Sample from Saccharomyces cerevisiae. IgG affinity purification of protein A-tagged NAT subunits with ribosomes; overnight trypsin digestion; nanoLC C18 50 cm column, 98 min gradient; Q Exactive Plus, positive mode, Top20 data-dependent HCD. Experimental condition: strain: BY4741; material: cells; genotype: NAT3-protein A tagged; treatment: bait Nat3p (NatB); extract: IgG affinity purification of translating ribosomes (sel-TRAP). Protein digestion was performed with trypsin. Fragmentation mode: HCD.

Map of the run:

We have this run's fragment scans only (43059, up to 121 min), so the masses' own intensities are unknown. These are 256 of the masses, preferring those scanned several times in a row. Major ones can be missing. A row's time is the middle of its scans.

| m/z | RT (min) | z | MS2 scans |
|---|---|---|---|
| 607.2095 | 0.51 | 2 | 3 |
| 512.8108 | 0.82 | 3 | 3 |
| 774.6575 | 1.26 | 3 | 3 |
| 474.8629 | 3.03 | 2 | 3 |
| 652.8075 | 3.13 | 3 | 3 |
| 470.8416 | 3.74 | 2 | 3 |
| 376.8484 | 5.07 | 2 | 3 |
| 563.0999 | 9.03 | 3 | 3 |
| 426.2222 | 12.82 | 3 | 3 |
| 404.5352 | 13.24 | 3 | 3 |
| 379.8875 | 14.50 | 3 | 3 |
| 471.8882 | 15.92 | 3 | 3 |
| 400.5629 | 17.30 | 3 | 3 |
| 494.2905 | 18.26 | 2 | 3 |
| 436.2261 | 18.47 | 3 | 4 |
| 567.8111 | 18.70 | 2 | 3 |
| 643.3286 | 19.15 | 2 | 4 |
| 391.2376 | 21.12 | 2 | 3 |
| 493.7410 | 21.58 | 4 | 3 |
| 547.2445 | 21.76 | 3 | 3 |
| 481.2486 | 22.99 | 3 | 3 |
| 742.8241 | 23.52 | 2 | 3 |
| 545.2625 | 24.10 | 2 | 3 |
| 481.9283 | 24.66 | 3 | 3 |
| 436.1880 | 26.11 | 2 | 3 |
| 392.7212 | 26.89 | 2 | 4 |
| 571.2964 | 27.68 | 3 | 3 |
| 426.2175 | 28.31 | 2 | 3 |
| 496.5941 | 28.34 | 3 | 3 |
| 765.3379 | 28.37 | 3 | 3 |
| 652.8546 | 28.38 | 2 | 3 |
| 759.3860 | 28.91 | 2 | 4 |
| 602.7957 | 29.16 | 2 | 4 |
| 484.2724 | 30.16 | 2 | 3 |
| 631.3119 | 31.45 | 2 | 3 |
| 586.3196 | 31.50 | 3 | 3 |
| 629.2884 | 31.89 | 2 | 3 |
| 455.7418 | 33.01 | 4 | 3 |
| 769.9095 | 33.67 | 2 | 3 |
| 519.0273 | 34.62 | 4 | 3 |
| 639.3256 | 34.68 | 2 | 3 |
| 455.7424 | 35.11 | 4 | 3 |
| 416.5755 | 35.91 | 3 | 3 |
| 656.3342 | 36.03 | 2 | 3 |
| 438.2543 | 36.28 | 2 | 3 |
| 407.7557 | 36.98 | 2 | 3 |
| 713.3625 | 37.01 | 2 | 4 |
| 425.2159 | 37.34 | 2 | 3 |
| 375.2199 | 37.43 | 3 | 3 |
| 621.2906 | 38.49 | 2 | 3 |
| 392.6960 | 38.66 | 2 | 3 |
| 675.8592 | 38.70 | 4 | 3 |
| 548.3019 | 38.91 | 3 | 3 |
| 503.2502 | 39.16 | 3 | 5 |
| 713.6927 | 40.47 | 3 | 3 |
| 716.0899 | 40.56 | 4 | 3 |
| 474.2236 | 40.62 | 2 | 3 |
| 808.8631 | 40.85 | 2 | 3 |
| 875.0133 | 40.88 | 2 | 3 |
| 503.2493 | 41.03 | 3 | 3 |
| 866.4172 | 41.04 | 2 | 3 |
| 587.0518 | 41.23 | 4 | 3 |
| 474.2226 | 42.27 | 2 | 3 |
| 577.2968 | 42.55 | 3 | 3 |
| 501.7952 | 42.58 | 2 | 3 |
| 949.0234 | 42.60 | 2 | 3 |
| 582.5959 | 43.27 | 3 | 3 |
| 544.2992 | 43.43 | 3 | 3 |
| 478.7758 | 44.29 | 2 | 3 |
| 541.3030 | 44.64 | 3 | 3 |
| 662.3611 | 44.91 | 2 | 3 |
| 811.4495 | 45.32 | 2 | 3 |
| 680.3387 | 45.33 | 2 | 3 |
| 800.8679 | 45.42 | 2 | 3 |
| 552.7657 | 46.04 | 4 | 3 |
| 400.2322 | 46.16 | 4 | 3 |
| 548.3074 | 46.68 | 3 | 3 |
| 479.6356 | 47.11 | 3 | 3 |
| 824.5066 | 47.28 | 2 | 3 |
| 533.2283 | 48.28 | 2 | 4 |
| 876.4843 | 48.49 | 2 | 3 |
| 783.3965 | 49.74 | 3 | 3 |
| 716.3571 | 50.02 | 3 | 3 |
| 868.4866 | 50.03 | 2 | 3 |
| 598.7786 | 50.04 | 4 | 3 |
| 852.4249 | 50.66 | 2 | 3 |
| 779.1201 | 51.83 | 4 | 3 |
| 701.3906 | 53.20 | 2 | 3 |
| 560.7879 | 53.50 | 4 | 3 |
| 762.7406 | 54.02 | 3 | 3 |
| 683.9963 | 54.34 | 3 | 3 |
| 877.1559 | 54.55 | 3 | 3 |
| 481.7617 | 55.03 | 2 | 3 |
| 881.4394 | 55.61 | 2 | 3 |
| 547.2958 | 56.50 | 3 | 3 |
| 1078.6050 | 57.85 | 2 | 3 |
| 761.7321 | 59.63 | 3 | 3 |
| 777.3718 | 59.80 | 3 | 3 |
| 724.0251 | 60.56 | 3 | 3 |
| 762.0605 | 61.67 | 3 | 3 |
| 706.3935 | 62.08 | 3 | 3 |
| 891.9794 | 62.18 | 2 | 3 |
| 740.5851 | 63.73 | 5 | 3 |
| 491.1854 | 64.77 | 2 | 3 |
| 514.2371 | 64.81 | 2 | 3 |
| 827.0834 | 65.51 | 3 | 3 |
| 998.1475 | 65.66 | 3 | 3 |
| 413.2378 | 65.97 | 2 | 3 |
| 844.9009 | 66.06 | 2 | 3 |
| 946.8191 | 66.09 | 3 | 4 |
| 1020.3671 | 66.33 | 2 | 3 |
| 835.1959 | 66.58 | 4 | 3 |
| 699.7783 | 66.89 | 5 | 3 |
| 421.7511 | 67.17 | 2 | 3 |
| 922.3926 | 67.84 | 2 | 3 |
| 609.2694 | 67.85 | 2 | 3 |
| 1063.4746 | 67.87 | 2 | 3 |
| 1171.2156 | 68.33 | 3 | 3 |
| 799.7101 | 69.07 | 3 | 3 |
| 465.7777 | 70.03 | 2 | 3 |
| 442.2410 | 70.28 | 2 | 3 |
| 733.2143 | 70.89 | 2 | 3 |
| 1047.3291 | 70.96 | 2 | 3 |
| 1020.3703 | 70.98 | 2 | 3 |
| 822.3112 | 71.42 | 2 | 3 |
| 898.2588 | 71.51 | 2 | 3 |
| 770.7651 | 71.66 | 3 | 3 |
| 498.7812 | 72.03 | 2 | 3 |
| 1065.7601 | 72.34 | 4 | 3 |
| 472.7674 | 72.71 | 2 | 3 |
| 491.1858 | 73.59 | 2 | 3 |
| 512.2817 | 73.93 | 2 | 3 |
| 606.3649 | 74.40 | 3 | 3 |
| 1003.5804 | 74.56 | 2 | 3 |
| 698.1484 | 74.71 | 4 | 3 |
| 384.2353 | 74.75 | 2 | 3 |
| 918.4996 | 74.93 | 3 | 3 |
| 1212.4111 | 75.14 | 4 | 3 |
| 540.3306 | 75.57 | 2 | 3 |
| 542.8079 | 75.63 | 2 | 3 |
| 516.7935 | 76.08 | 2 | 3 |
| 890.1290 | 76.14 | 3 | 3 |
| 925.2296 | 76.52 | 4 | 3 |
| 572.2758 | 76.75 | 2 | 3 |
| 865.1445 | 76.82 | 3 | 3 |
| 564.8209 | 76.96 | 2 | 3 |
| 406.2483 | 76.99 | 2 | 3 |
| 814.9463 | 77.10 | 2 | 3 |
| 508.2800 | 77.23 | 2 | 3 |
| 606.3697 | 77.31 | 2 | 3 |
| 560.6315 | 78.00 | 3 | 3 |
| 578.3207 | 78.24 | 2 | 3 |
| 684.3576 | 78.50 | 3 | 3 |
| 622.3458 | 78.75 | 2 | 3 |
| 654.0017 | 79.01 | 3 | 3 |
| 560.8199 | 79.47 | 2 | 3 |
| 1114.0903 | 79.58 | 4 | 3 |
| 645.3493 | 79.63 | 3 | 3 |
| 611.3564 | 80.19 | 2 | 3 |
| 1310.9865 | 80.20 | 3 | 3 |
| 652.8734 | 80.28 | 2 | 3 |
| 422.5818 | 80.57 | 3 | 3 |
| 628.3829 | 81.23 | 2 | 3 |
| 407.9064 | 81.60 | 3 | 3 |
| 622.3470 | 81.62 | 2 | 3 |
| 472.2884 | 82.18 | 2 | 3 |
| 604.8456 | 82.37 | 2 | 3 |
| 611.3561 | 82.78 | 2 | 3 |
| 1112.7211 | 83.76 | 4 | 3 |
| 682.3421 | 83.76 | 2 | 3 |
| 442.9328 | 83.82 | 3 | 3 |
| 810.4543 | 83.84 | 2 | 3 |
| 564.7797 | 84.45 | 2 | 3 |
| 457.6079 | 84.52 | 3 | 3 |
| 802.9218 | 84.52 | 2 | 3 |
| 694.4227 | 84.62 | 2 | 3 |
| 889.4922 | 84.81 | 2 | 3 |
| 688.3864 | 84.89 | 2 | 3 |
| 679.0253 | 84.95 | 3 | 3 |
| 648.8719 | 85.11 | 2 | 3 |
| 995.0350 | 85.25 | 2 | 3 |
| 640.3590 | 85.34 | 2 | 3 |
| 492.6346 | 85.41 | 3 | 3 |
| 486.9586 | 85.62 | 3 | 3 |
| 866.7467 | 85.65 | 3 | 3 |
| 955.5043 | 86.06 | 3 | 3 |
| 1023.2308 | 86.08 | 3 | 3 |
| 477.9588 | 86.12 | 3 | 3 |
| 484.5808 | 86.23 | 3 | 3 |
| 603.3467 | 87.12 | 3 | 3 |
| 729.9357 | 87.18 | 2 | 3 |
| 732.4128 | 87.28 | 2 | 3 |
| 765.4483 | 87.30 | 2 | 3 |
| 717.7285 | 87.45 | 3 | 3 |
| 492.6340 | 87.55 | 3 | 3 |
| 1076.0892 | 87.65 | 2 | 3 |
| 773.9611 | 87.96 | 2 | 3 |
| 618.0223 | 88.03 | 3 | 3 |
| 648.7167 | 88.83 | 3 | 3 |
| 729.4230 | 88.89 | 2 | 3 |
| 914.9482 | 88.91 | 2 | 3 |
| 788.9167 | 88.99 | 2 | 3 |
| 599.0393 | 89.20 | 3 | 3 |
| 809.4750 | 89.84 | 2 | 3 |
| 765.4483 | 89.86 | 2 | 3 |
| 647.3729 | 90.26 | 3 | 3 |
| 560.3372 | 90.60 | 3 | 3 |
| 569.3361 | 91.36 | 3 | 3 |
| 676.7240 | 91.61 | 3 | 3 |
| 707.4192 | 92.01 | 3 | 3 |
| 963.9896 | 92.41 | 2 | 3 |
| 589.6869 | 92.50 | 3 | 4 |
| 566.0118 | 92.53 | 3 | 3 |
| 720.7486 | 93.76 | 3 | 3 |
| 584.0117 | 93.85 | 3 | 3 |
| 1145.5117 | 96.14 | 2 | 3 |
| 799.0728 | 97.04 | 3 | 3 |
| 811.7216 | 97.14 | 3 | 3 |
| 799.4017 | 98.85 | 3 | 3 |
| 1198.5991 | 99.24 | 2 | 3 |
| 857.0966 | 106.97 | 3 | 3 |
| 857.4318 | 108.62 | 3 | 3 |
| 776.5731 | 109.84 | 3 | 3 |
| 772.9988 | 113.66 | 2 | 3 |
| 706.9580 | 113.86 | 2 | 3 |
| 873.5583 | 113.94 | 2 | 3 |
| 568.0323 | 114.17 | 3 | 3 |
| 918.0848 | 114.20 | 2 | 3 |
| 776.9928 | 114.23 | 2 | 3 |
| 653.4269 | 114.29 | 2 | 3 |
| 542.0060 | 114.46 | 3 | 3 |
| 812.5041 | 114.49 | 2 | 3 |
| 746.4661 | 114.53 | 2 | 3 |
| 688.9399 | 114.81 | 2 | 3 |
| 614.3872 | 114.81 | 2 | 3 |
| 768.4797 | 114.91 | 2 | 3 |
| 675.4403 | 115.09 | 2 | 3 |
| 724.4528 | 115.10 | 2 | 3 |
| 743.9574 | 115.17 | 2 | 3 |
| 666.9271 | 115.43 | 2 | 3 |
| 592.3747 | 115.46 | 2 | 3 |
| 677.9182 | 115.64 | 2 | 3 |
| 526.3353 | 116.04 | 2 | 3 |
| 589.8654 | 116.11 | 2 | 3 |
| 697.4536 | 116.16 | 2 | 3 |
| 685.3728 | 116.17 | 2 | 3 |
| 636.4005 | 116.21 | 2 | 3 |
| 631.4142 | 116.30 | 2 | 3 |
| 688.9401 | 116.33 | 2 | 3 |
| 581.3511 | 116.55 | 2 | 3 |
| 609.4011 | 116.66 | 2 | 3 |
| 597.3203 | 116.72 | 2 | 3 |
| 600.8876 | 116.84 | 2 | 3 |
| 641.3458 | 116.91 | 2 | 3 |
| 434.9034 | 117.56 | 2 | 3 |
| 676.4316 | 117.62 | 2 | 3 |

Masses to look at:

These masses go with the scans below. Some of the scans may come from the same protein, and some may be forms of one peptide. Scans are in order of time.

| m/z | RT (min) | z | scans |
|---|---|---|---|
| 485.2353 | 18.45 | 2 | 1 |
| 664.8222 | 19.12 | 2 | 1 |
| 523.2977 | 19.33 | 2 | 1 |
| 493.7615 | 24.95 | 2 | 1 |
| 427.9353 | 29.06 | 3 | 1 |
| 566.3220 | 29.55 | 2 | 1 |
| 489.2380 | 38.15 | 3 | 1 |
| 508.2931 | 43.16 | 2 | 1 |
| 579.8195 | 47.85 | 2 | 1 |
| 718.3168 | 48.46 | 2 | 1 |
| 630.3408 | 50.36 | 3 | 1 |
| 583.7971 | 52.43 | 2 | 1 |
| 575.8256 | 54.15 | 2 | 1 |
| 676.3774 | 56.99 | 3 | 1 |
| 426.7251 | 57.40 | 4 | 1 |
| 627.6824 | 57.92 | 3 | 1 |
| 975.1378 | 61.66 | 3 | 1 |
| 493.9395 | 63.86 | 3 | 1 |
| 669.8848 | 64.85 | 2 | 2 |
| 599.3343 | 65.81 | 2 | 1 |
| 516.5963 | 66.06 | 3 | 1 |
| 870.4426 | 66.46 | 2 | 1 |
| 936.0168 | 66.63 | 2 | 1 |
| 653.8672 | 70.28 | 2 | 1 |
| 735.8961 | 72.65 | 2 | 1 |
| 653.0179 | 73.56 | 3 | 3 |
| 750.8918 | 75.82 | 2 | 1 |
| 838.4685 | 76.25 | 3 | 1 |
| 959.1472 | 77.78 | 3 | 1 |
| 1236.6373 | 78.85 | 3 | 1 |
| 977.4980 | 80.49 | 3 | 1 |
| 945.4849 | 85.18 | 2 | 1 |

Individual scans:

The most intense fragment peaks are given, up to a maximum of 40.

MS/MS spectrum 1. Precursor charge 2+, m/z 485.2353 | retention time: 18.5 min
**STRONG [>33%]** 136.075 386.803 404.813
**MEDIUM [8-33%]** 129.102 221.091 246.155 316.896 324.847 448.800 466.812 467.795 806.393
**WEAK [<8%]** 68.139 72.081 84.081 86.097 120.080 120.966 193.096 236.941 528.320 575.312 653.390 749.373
Call: YGSSTLDAR - 99%
From: U1 small nuclear ribonucleoprotein 70 kDa homolog (SNP1, Q00916)
Assignments: {"imm. L/I": 86.097, "imm. Y": 136.075, "a2": 193.096, "b2": 221.091, "y2": 246.155, "y5": 575.312, "y7": 749.373, "y8": 806.393}

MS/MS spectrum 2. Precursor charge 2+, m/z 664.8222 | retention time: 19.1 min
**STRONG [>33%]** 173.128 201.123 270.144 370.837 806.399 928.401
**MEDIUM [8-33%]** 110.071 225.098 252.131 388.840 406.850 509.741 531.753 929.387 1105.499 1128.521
Call: VTSIGSSSSSMGTK - 60%
From: Endoribonuclease YSH1 (YSH1, Q06224), if the peptide is right
Assignments: {"a2": 173.128, "b2": 201.123, "b3-18": 270.144, "b9": 806.399, "y10": 928.401, "y12": 1128.521}

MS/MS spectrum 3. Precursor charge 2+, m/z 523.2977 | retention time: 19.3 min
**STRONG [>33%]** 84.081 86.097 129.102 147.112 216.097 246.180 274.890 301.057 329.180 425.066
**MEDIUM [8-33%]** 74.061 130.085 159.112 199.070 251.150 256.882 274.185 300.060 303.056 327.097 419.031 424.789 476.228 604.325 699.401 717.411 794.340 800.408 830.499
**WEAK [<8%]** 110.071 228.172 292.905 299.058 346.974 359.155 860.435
Call: TNLLKDDVK - 99%
From: RNA cytidine acetyltransferase (KRE33, P53914)
Assignments: {"a1": 74.061, "imm. K-17": 84.081, "imm. L/I": 86.097, "y1-18": 129.102, "y1-17": 130.085, "y1": 147.112, "b2-17": 199.070, "b2": 216.097, "y2-18": 228.172, "y2": 246.180, "b3": 329.180, "internal KDD": 359.155, "y4": 476.228, "y5": 604.325, "y6-18": 699.401, "y6": 717.411, "b7": 800.408, "y7": 830.499}

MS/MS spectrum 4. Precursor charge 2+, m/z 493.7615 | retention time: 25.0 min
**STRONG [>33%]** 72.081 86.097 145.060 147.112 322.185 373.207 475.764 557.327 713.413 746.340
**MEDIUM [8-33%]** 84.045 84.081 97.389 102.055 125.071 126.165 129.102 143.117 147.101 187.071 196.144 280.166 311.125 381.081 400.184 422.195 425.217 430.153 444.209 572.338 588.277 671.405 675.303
Call: SGEGVALPEK - 99%
From: Essential nuclear protein 1 (ENP1, P38333)
Assignments: {"imm. V": 72.081, "imm. E-18": 84.045, "imm. K-17": 84.081, "imm. L/I": 86.097, "imm. E": 102.055, "y1-18": 129.102, "b2": 145.060, "y1": 147.112, "internal GE": 187.071, "y3": 373.207, "y5": 557.327, "y7": 713.413}

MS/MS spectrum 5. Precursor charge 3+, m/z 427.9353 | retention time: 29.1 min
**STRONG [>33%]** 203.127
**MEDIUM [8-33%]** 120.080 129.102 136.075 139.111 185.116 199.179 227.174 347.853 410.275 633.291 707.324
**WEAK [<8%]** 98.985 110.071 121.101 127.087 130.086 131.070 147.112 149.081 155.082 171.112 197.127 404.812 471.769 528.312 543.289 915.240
Call: LLILSAKPNNAK - 90%
From: Exocyst complex component SEC3 (SEC3, P33332)
Assignments: {"y1-18": 129.102, "y1-17": 130.086, "y1": 147.112, "a2": 199.179, "b2": 227.174, "y9(2+)": 471.769, "y10(2+)": 528.312, "y5": 543.289}

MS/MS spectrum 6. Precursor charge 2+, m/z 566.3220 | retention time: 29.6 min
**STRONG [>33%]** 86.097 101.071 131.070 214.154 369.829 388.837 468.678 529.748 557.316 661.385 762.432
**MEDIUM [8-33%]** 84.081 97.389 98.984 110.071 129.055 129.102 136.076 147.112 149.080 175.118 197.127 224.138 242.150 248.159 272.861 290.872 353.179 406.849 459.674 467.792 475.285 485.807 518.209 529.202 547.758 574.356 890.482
Call: QLQTSVGGLTK - 99%
From: ATP-dependent permease MDL1, mitochondrial (MDL1, P33310)
Assignments: {"imm. K-17": 84.081, "imm. L/I": 86.097, "a1": 101.071, "y1-18": 129.102, "y1": 147.112, "a2": 214.154, "b2-18": 224.138, "b2": 242.150, "y2": 248.159, "b3-17": 353.179, "y5": 475.285, "p-18(2+)": 557.316, "y6": 574.356, "y7": 661.385, "y8": 762.432, "y9": 890.482}

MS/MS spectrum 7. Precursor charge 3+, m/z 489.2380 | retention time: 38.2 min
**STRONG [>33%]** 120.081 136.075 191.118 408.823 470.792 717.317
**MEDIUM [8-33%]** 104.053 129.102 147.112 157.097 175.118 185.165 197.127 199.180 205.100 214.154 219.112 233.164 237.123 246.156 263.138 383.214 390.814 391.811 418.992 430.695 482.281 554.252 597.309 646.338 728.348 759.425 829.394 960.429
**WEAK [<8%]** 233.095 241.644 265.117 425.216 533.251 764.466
Call: QLYTMTMDVHAR - 99%
From: RNA cytidine acetyltransferase (KRE33, P53914)
Assignments: {"imm. M": 104.053, "imm. Y": 136.075, "y1": 175.118, "a2": 214.154, "y4(2+)": 241.644, "y2": 246.156, "y3": 383.214, "y4": 482.281, "y5": 597.309, "y6": 728.348, "y7": 829.394, "y8": 960.429}

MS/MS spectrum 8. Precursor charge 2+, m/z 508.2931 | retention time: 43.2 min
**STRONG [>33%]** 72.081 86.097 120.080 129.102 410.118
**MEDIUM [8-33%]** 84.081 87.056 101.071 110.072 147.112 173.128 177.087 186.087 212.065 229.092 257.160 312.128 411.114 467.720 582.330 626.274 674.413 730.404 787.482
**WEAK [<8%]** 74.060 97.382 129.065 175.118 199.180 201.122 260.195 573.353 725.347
Call: NNLTAELLK - 99%
From: Cell division control protein 25 (CDC25, P04821)
Assignments: {"imm. T": 74.060, "imm. K-17": 84.081, "imm. L/I": 86.097, "a1": 87.056, "y1-18": 129.102, "y1": 147.112, "b2-17": 212.065, "b2": 229.092, "y2": 260.195, "y5": 573.353, "b6-17": 626.274, "y6": 674.413, "y7": 787.482}

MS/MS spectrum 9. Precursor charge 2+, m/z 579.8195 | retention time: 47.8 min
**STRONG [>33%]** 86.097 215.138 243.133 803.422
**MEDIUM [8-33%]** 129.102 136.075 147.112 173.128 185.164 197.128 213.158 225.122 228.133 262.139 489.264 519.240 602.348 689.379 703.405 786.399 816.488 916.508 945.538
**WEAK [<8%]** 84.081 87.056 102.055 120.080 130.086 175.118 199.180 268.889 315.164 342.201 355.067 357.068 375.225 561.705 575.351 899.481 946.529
Call: ELINSLNLDK - 99%
From: RNA cytidine acetyltransferase (KRE33, P53914)
Assignments: {"imm. K-17": 84.081, "imm. L/I": 86.097, "imm. N": 87.056, "a1": 102.055, "y1-18": 129.102, "y1-17": 130.086, "y1": 147.112, "a2": 215.138, "b2-18": 225.122, "internal IN": 228.133, "b2": 243.133, "y2": 262.139, "internal INS": 315.164, "y3": 375.225, "y4": 489.264, "y5": 602.348, "y6": 689.379, "y7-17": 786.399, "y7": 803.422, "y8-17": 899.481, "y8": 916.508}

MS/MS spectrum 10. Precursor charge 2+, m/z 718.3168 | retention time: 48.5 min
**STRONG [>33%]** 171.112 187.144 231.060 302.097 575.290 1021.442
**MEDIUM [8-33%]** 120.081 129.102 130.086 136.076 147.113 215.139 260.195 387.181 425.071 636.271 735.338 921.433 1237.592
Call: DDAIAEMDGEEIK - 90%
From: RNA cytidine acetyltransferase (KRE33, P53914)
Assignments: {"y1-18": 129.102, "y1-17": 130.086, "y1": 147.113, "b2": 231.060, "y2": 260.195, "b3": 302.097, "y9": 1021.442}

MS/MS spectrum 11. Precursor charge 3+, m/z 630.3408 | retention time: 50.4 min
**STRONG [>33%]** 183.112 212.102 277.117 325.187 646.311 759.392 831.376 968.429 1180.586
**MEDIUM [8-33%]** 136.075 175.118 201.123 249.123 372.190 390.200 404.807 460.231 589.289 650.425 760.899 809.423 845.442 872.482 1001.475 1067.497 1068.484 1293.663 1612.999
Call: ISAPNIILVHGEANPMGR - 99%
From: Endoribonuclease YSH1 (YSH1, Q06224)
Assignments: {"y1": 175.118, "b2-18": 183.112, "b2": 201.123, "internal PN": 212.102, "internal PNI": 325.187, "y4": 460.231, "y14(2+)": 760.899, "y15(2+)": 809.423, "y8": 831.376, "y9": 968.429, "y10": 1067.497, "y11": 1180.586, "y12": 1293.663}

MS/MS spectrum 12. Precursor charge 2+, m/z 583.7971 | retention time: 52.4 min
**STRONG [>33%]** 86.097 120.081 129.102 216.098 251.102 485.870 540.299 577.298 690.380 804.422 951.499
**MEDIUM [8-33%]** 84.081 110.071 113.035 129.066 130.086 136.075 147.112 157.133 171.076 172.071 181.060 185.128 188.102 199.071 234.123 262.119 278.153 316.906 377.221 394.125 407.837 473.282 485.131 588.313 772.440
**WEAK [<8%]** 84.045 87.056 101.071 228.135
Call: TNFNLAEVMK - 99%
From: 5'-3' exoribonuclease 2 (RAT1, Q02792)
Assignments: {"imm. E-18": 84.045, "imm. K-17": 84.081, "imm. L/I": 86.097, "imm. N": 87.056, "imm. F": 120.081, "y1-18": 129.102, "y1-17": 130.086, "y1": 147.112, "internal LA-28": 157.133, "internal LA": 185.128, "a2": 188.102, "b2-17": 199.071, "b2": 216.098, "internal NL": 228.135, "internal NF-28": 234.123, "internal NF": 262.119, "y2": 278.153, "y3": 377.221, "y5": 577.298, "y6": 690.380, "y7": 804.422, "y8": 951.499}

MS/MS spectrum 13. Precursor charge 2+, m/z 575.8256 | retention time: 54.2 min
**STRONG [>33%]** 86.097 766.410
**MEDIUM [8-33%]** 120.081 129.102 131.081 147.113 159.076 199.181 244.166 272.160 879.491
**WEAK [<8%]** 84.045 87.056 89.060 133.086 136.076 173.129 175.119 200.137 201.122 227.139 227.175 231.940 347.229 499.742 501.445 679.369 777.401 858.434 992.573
Call: SALLSNFASLK - 99%
From: Endoribonuclease YSH1 (YSH1, Q06224)
Assignments: {"imm. L/I": 86.097, "imm. N": 87.056, "imm. F": 120.081, "y1-18": 129.102, "a2": 131.081, "y1": 147.113, "b2": 159.076, "internal LS-28": 173.129, "internal LL-28": 199.181, "internal LS": 201.122, "internal LL": 227.175, "a3": 244.166, "b3": 272.160, "y3": 347.229, "y6": 679.369, "y7": 766.410, "y8": 879.491, "y9": 992.573}

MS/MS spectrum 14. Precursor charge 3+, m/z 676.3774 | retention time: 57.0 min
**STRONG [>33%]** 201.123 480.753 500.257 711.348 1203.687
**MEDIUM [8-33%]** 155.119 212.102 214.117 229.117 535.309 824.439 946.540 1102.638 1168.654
Call: RQTNPNITGVANLLSTSLK - 90%
From: U1 small nuclear ribonucleoprotein 70 kDa homolog (SNP1, Q00916)
Assignments: {"internal LS": 201.123, "internal NP": 212.102, "b4": 500.257, "y5": 535.309, "b6": 711.348, "b7": 824.439, "y9": 946.540, "y11": 1102.638, "y12": 1203.687}

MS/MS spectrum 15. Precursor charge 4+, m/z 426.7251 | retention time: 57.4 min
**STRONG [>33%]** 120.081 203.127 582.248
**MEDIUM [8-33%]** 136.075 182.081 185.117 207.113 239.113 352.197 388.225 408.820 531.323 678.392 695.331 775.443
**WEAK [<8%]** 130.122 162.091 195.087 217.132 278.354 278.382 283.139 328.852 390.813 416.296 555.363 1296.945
Call: THLDDIFSPFDLKR - 99%
From: RNA cytidine acetyltransferase (KRE33, P53914)
Assignments: {"imm. F": 120.081, "b2": 239.113, "b3": 352.197, "y6(2+)": 388.225, "y3": 416.296, "y4": 531.323, "b5": 582.248, "y5": 678.392, "b6": 695.331, "y6": 775.443}

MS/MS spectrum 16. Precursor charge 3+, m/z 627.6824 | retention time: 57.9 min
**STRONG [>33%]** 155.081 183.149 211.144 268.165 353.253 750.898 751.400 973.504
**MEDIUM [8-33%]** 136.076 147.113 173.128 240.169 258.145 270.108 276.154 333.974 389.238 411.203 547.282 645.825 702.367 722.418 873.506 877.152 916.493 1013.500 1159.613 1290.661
Call: IPGIPLMSVGGHAYVIEK - 99%
From: rRNA-processing protein FCF1 (FCF1, Q05498)
Assignments: {"imm. Y": 136.076, "y1": 147.113, "internal PG": 155.081, "a2": 183.149, "b2": 211.144, "a3": 240.169, "y2-18": 258.145, "b3": 268.165, "y2": 276.154, "y3": 389.238, "y12(2+)": 645.825, "y13(2+)": 702.367, "b7": 722.418, "y14(2+)": 750.898, "y14(2+) iso1": 751.400, "y8": 916.493, "y9": 973.504, "b12": 1159.613, "y12": 1290.661}

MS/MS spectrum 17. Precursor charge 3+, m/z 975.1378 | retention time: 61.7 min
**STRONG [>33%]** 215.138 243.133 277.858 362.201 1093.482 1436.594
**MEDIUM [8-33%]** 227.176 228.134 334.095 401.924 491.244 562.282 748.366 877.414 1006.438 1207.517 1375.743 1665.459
Call: ELINSLNLDKYAINDNSEEWAESQK - 90%
From: RNA cytidine acetyltransferase (KRE33, P53914)
Assignments: {"a2": 215.138, "internal LI": 227.176, "internal IN": 228.134, "b2": 243.133, "y3": 362.201, "y4": 491.244, "y5": 562.282, "y6": 748.366, "y7": 877.414, "y8": 1006.438, "y9": 1093.482, "y10": 1207.517, "y12": 1436.594}

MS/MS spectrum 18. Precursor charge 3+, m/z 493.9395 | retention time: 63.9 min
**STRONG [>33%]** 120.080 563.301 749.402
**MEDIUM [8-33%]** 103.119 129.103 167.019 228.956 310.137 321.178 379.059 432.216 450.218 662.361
Call: FTAVQALSVIESSK - 90%
From: RNA cytidine acetyltransferase (KRE33, P53914)
Assignments: {"imm. F": 120.080, "y1-18": 129.103, "y3": 321.178, "y4": 450.218, "y5": 563.301, "y7": 749.402}

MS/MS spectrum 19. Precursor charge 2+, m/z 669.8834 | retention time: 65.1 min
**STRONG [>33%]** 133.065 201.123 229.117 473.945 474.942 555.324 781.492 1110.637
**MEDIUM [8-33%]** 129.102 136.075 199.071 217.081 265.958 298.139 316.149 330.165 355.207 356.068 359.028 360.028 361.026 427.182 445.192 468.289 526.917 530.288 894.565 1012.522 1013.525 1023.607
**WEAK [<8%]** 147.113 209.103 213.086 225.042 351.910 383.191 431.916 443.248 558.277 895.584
Call: DLSEILISLHAK - 99%
From: HDA1 complex subunit 2 (HDA2, Q06629)
Assignments: {"y1-18": 129.102, "y1": 147.113, "internal SE-18": 199.071, "a2": 201.123, "internal HA": 209.103, "internal SE": 217.081, "b2": 229.117, "b3-18": 298.139, "b3": 316.149, "internal LSE": 330.165, "y3": 355.207, "b4-18": 427.182, "internal LSEI": 443.248, "b4": 445.192, "y4": 468.289, "y5": 555.324, "b5": 558.277, "y7": 781.492, "y8": 894.565, "y9": 1023.607, "y10": 1110.637}

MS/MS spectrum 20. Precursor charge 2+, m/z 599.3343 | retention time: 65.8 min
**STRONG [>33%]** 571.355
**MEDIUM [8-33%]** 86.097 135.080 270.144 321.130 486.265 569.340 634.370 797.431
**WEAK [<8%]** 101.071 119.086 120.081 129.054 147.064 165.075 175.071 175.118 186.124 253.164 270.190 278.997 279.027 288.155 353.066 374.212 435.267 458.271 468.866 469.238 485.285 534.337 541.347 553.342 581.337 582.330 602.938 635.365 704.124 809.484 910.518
Call: SSLLYFLQAR - 99%
From: HDA1 complex subunit 2 (HDA2, Q06629)
Assignments: {"imm. L/I": 86.097, "imm. Q": 101.071, "imm. F": 120.081, "b2": 175.071, "y1": 175.118, "b3-18": 270.144, "b3": 288.155, "y3": 374.212, "y5": 634.370, "y6": 797.431, "y7": 910.518}

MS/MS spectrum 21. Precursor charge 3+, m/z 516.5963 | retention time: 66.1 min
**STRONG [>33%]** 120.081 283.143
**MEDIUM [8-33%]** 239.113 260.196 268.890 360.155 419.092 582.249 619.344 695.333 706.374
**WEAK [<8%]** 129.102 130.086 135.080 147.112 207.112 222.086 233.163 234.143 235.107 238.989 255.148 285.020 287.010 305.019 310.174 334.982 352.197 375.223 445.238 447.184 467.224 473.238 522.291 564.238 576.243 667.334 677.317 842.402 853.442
Compared with scan 15, the neutral mass is about 156.10 Da lighter. Recurring here: scan 15's b2, b3, b5 and b6. Shifted by that mass, divided by the ion's charge: that scan's y3 to 260.196 (y2 here), y4 to 375.223 (y3 here), y5 to 522.291 (y4 here), y6 to 619.344 (y5 here), y6(2+) to 310.174 (y5(2+) here).
Call: THLDDIFSPFDLK - 99%
From: RNA cytidine acetyltransferase (KRE33, P53914)
Assignments: {"imm. F": 120.081, "y1-18": 129.102, "y1-17": 130.086, "y1": 147.112, "internal FS-28": 207.112, "internal FS": 235.107, "b2": 239.113, "y2": 260.196, "y5(2+)": 310.174, "b3": 352.197, "internal PFD": 360.155, "y3": 375.223, "internal SPFD": 447.184, "b4": 467.224, "internal PFDL": 473.238, "y4": 522.291, "b5-18": 564.238, "b5": 582.249, "y5": 619.344, "a6": 667.334, "b6-18": 677.317, "b6": 695.333, "y6": 706.374, "b7": 842.402, "y7": 853.442}

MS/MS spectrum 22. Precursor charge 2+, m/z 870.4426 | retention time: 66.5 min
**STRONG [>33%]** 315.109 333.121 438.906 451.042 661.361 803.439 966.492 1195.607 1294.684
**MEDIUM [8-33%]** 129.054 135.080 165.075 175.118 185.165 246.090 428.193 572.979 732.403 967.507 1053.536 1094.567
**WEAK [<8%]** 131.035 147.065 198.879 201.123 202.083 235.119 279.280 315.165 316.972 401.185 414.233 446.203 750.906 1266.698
Call: MNSLVTQYAAPLFER - 99%
From: Fatty acid elongase 2 (ELO2, P25358)
Assignments: {"y1": 175.118, "internal SL": 201.123, "internal NS": 202.083, "b2": 246.090, "b3-18": 315.109, "internal NSL": 315.165, "b3": 333.121, "internal NSLV": 414.233, "b4-18": 428.193, "b4": 446.203, "y5": 661.361, "y6": 732.403, "y7": 803.439, "y8": 966.492, "y9": 1094.567, "y10": 1195.607, "y11": 1294.684}

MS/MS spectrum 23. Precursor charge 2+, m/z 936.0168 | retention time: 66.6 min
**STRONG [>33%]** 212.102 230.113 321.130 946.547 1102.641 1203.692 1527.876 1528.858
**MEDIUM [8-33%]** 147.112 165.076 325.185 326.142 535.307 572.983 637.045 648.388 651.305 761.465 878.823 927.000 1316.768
Against scan 14, this peptide measures about 156.09 Da lighter. Shared peaks include that scan's y5, y9, y11 and y12.
Call: QTNPNITGVANLLSTSLK - 99%
From: U1 small nuclear ribonucleoprotein 70 kDa homolog (SNP1, Q00916)
Assignments: {"y1": 147.112, "b2-18": 212.102, "b2": 230.113, "internal PNI": 325.185, "b3-18": 326.142, "y5": 535.307, "y6": 648.388, "b6-17": 651.305, "y7": 761.465, "p-18(2+)": 927.000, "y9": 946.547, "y11": 1102.641, "y12": 1203.692, "y13": 1316.768, "y15": 1527.876}

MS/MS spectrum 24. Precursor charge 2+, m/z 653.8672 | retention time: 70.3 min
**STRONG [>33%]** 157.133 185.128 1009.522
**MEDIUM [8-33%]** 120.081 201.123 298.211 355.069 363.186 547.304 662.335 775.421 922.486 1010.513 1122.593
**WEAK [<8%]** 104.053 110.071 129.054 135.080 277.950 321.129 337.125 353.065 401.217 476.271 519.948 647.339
Call: AILSFIDAISEK - 99%
From: RNA cytidine acetyltransferase (KRE33, P53914)
Assignments: {"imm. F": 120.081, "a2": 157.133, "b2": 185.128, "internal LS": 201.123, "b3": 298.211, "y3": 363.186, "y4": 476.271, "y5": 547.304, "y6": 662.335, "y7": 775.421, "y8": 922.486, "y9": 1009.522, "y10": 1122.593}

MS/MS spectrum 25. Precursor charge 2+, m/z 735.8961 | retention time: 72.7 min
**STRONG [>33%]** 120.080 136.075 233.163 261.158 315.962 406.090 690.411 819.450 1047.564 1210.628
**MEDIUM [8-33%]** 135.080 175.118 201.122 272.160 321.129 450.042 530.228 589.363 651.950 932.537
Call: FLYDLETTLLSR - 99%
From: Sister chromatid cohesion protein 2 (SCC2, Q04002)
Assignments: {"imm. F": 120.080, "imm. Y": 136.075, "y1": 175.118, "internal LS": 201.122, "a2": 233.163, "b2": 261.158, "y5": 589.363, "y6": 690.411, "y7": 819.450, "y8": 932.537, "y9": 1047.564, "y10": 1210.628}

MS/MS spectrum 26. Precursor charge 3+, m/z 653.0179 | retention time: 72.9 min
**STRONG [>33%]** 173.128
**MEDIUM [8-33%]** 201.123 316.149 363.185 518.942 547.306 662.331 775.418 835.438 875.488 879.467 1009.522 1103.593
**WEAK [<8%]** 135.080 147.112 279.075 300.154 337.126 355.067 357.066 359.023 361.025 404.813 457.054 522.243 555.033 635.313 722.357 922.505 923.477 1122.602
Relative to scan 24, this peptide measures about 650.31 Da heavier. Recurring here: scan 24's y3, y5, y6, y7, y9 and y10. Moved by the same mass: scan 24's b2 to 835.438 (b8 here).
Call: TVNQAHAILSFIDAISEK - 99%
From: RNA cytidine acetyltransferase (KRE33, P53914)
Assignments: {"y1": 147.112, "a2": 173.128, "b2": 201.123, "internal IDA": 300.154, "y3": 363.185, "y5": 547.306, "y6": 662.331, "b7": 722.357, "y7": 775.418, "b8": 835.438, "y9": 1009.522, "y10": 1122.602}

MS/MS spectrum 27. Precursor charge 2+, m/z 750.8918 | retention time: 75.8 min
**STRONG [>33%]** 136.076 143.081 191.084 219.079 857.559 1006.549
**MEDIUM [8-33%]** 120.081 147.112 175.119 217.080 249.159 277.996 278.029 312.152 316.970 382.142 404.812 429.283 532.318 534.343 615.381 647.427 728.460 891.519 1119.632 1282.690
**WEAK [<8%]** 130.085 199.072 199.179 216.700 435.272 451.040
Call: SMYLDYLNQLIK - 99%
From: RNA end formation protein 2 (REF2, P42073)
Assignments: {"y1-17": 130.085, "imm. Y": 136.076, "y1": 147.112, "a2": 191.084, "b2": 219.079, "b3": 382.142, "y5": 615.381, "y6": 728.460, "y7": 891.519, "y8": 1006.549, "y9": 1119.632, "y10": 1282.690}

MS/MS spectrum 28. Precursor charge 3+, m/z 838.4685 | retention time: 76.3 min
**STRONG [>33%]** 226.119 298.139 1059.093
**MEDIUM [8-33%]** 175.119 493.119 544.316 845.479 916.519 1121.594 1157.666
Call: [Acetyl]-SAPVPQLVNISHALQASTIQQIR - 90%
From: RNA end formation protein 2 (REF2, P42073)
Assignments: {"y1": 175.119, "internal PQ": 226.119, "b3": 298.139, "y4": 544.316, "y7": 845.479, "y8": 916.519, "y19(2+)": 1059.093, "y10": 1157.666}

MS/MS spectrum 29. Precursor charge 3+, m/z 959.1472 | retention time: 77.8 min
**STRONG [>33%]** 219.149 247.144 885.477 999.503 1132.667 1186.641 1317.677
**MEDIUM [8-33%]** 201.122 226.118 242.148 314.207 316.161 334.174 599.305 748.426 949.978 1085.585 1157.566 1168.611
Call: unidentified

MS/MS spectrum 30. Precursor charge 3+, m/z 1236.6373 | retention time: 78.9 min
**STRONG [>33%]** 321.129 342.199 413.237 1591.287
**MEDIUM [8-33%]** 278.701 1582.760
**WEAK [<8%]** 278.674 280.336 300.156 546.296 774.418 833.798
Call: DLIAIPNSELNALLAEQQDEEGKGGVIDLDNSVAR at M+1 - 60%
From: ATP-dependent permease MDL1, mitochondrial (MDL1, P33310), if the peptide is right
Assignments: {"b3": 342.199, "b4": 413.237, "y5": 546.296, "y7": 774.418, "y30-17(2+)": 1582.760, "y30(2+)": 1591.287}

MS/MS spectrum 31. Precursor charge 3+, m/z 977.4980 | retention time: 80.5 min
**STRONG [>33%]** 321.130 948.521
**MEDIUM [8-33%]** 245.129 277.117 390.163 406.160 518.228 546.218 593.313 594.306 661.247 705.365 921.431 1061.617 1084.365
Call: FEEGTPFLPYEQLMSVLPAASGHALPK at M+1 - 60%
From: 5'-3' exoribonuclease 2 (RAT1, Q02792), if the peptide is right
Assignments: {"internal PF": 245.129, "b2": 277.117, "internal PYE": 390.163, "b3": 406.160, "b5-18": 546.218, "b8": 921.431, "y10": 948.521}

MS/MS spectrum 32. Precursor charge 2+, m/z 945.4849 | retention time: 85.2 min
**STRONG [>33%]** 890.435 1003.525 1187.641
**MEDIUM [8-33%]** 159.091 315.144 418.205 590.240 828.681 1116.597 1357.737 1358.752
Call: MSWQGIALLPFIDQDR - 90%
From: 5'-3' exoribonuclease 2 (RAT1, Q02792)
Assignments: {"imm. W": 159.091, "internal WQ": 315.144, "y3": 418.205, "b5": 590.240, "y7": 890.435, "y8": 1003.525, "y9": 1116.597, "y10": 1187.641, "b12": 1357.737}

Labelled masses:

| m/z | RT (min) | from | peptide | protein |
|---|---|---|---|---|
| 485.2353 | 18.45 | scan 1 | YGSSTLDAR | SNP1 |
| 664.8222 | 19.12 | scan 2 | VTSIGSSSSSMGTK (uncertain) | YSH1, if the peptide is right |
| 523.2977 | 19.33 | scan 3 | TNLLKDDVK | KRE33 |
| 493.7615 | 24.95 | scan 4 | SGEGVALPEK | ENP1 |
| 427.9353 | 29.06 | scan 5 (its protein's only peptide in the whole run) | LLILSAKPNNAK | SEC3 (rests on one peptide) |
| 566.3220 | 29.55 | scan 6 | QLQTSVGGLTK | MDL1 |
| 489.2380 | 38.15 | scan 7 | QLYTMTMDVHAR | KRE33 |
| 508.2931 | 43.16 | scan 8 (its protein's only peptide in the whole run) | NNLTAELLK | CDC25 (rests on one peptide) |
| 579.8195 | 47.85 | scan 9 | ELINSLNLDK | KRE33 |
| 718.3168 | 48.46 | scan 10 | DDAIAEMDGEEIK | KRE33 |
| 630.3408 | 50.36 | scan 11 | ISAPNIILVHGEANPMGR | YSH1 |
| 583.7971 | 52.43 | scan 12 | TNFNLAEVMK | RAT1 |
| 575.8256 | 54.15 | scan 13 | SALLSNFASLK | YSH1 |
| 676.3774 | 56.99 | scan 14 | RQTNPNITGVANLLSTSLK | SNP1 |
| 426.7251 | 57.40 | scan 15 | THLDDIFSPFDLKR | KRE33 |
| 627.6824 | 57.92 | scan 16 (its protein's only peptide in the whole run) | IPGIPLMSVGGHAYVIEK | FCF1 (rests on one peptide) |
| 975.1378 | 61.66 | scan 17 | ELINSLNLDKYAINDNSEEWAESQK | KRE33 |
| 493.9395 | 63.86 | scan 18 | FTAVQALSVIESSK | KRE33 |
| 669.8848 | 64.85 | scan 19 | DLSEILISLHAK | HDA2 |
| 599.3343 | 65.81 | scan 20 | SSLLYFLQAR | HDA2 |
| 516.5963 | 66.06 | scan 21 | THLDDIFSPFDLK | KRE33 |
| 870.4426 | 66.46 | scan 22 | MNSLVTQYAAPLFER | ELO2 |
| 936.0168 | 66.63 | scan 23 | QTNPNITGVANLLSTSLK | SNP1 |
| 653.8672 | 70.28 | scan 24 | AILSFIDAISEK | KRE33 |
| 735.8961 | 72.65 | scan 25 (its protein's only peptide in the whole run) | FLYDLETTLLSR | SCC2 (rests on one peptide) |
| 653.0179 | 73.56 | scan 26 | TVNQAHAILSFIDAISEK | KRE33 |
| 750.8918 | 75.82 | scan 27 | SMYLDYLNQLIK | REF2 |
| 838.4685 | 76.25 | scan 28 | [Acetyl]-SAPVPQLVNISHALQASTIQQIR | REF2 |
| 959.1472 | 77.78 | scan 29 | not assigned | - |
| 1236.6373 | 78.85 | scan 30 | DLIAIPNSELNALLAEQQDEEGKGGVIDLDNSVAR at M+1 (uncertain) | MDL1, if the peptide is right |
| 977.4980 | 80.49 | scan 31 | FEEGTPFLPYEQLMSVLPAASGHALPK at M+1 (uncertain) | RAT1, if the peptide is right |
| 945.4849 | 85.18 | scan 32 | MSWQGIALLPFIDQDR | RAT1 |

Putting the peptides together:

- Scans 1, 14 and 23: 3 peptides of U1 small nuclear ribonucleoprotein 70 kDa homolog (SNP1, Q00916). These scans cover residues 35-53 and 251-259 of its 300 residues.
- Scans 3, 7, 9, 10, 15, 17, 18, 21, 24 and 26: 10 peptides of RNA cytidine acetyltransferase (KRE33, P53914). These scans cover residues 160-171, 256-273, 690-698, 796-809, 828-841, 941-953 and 985-1009 of its 1056 residues.
- Scans 11 and 13: 2 peptides of Endoribonuclease YSH1 (YSH1, Q06224). These scans cover residues 421-438 and 441-451 of its 779 residues. Scan 2 may belong here too.
- Scans 12 and 32: 2 peptides of 5'-3' exoribonuclease 2 (RAT1, Q02792). These scans cover residues 501-510 and 730-745 of its 1006 residues. Scan 31 may belong here too.
- Scans 19 and 20: 2 peptides of HDA1 complex subunit 2 (HDA2, Q06629). These scans cover residues 24-35 and 333-342 of its 674 residues.
- Scans 27 and 28: 2 peptides of RNA end formation protein 2 (REF2, P42073). These scans cover residues 2-24 and 85-96 of its 533 residues.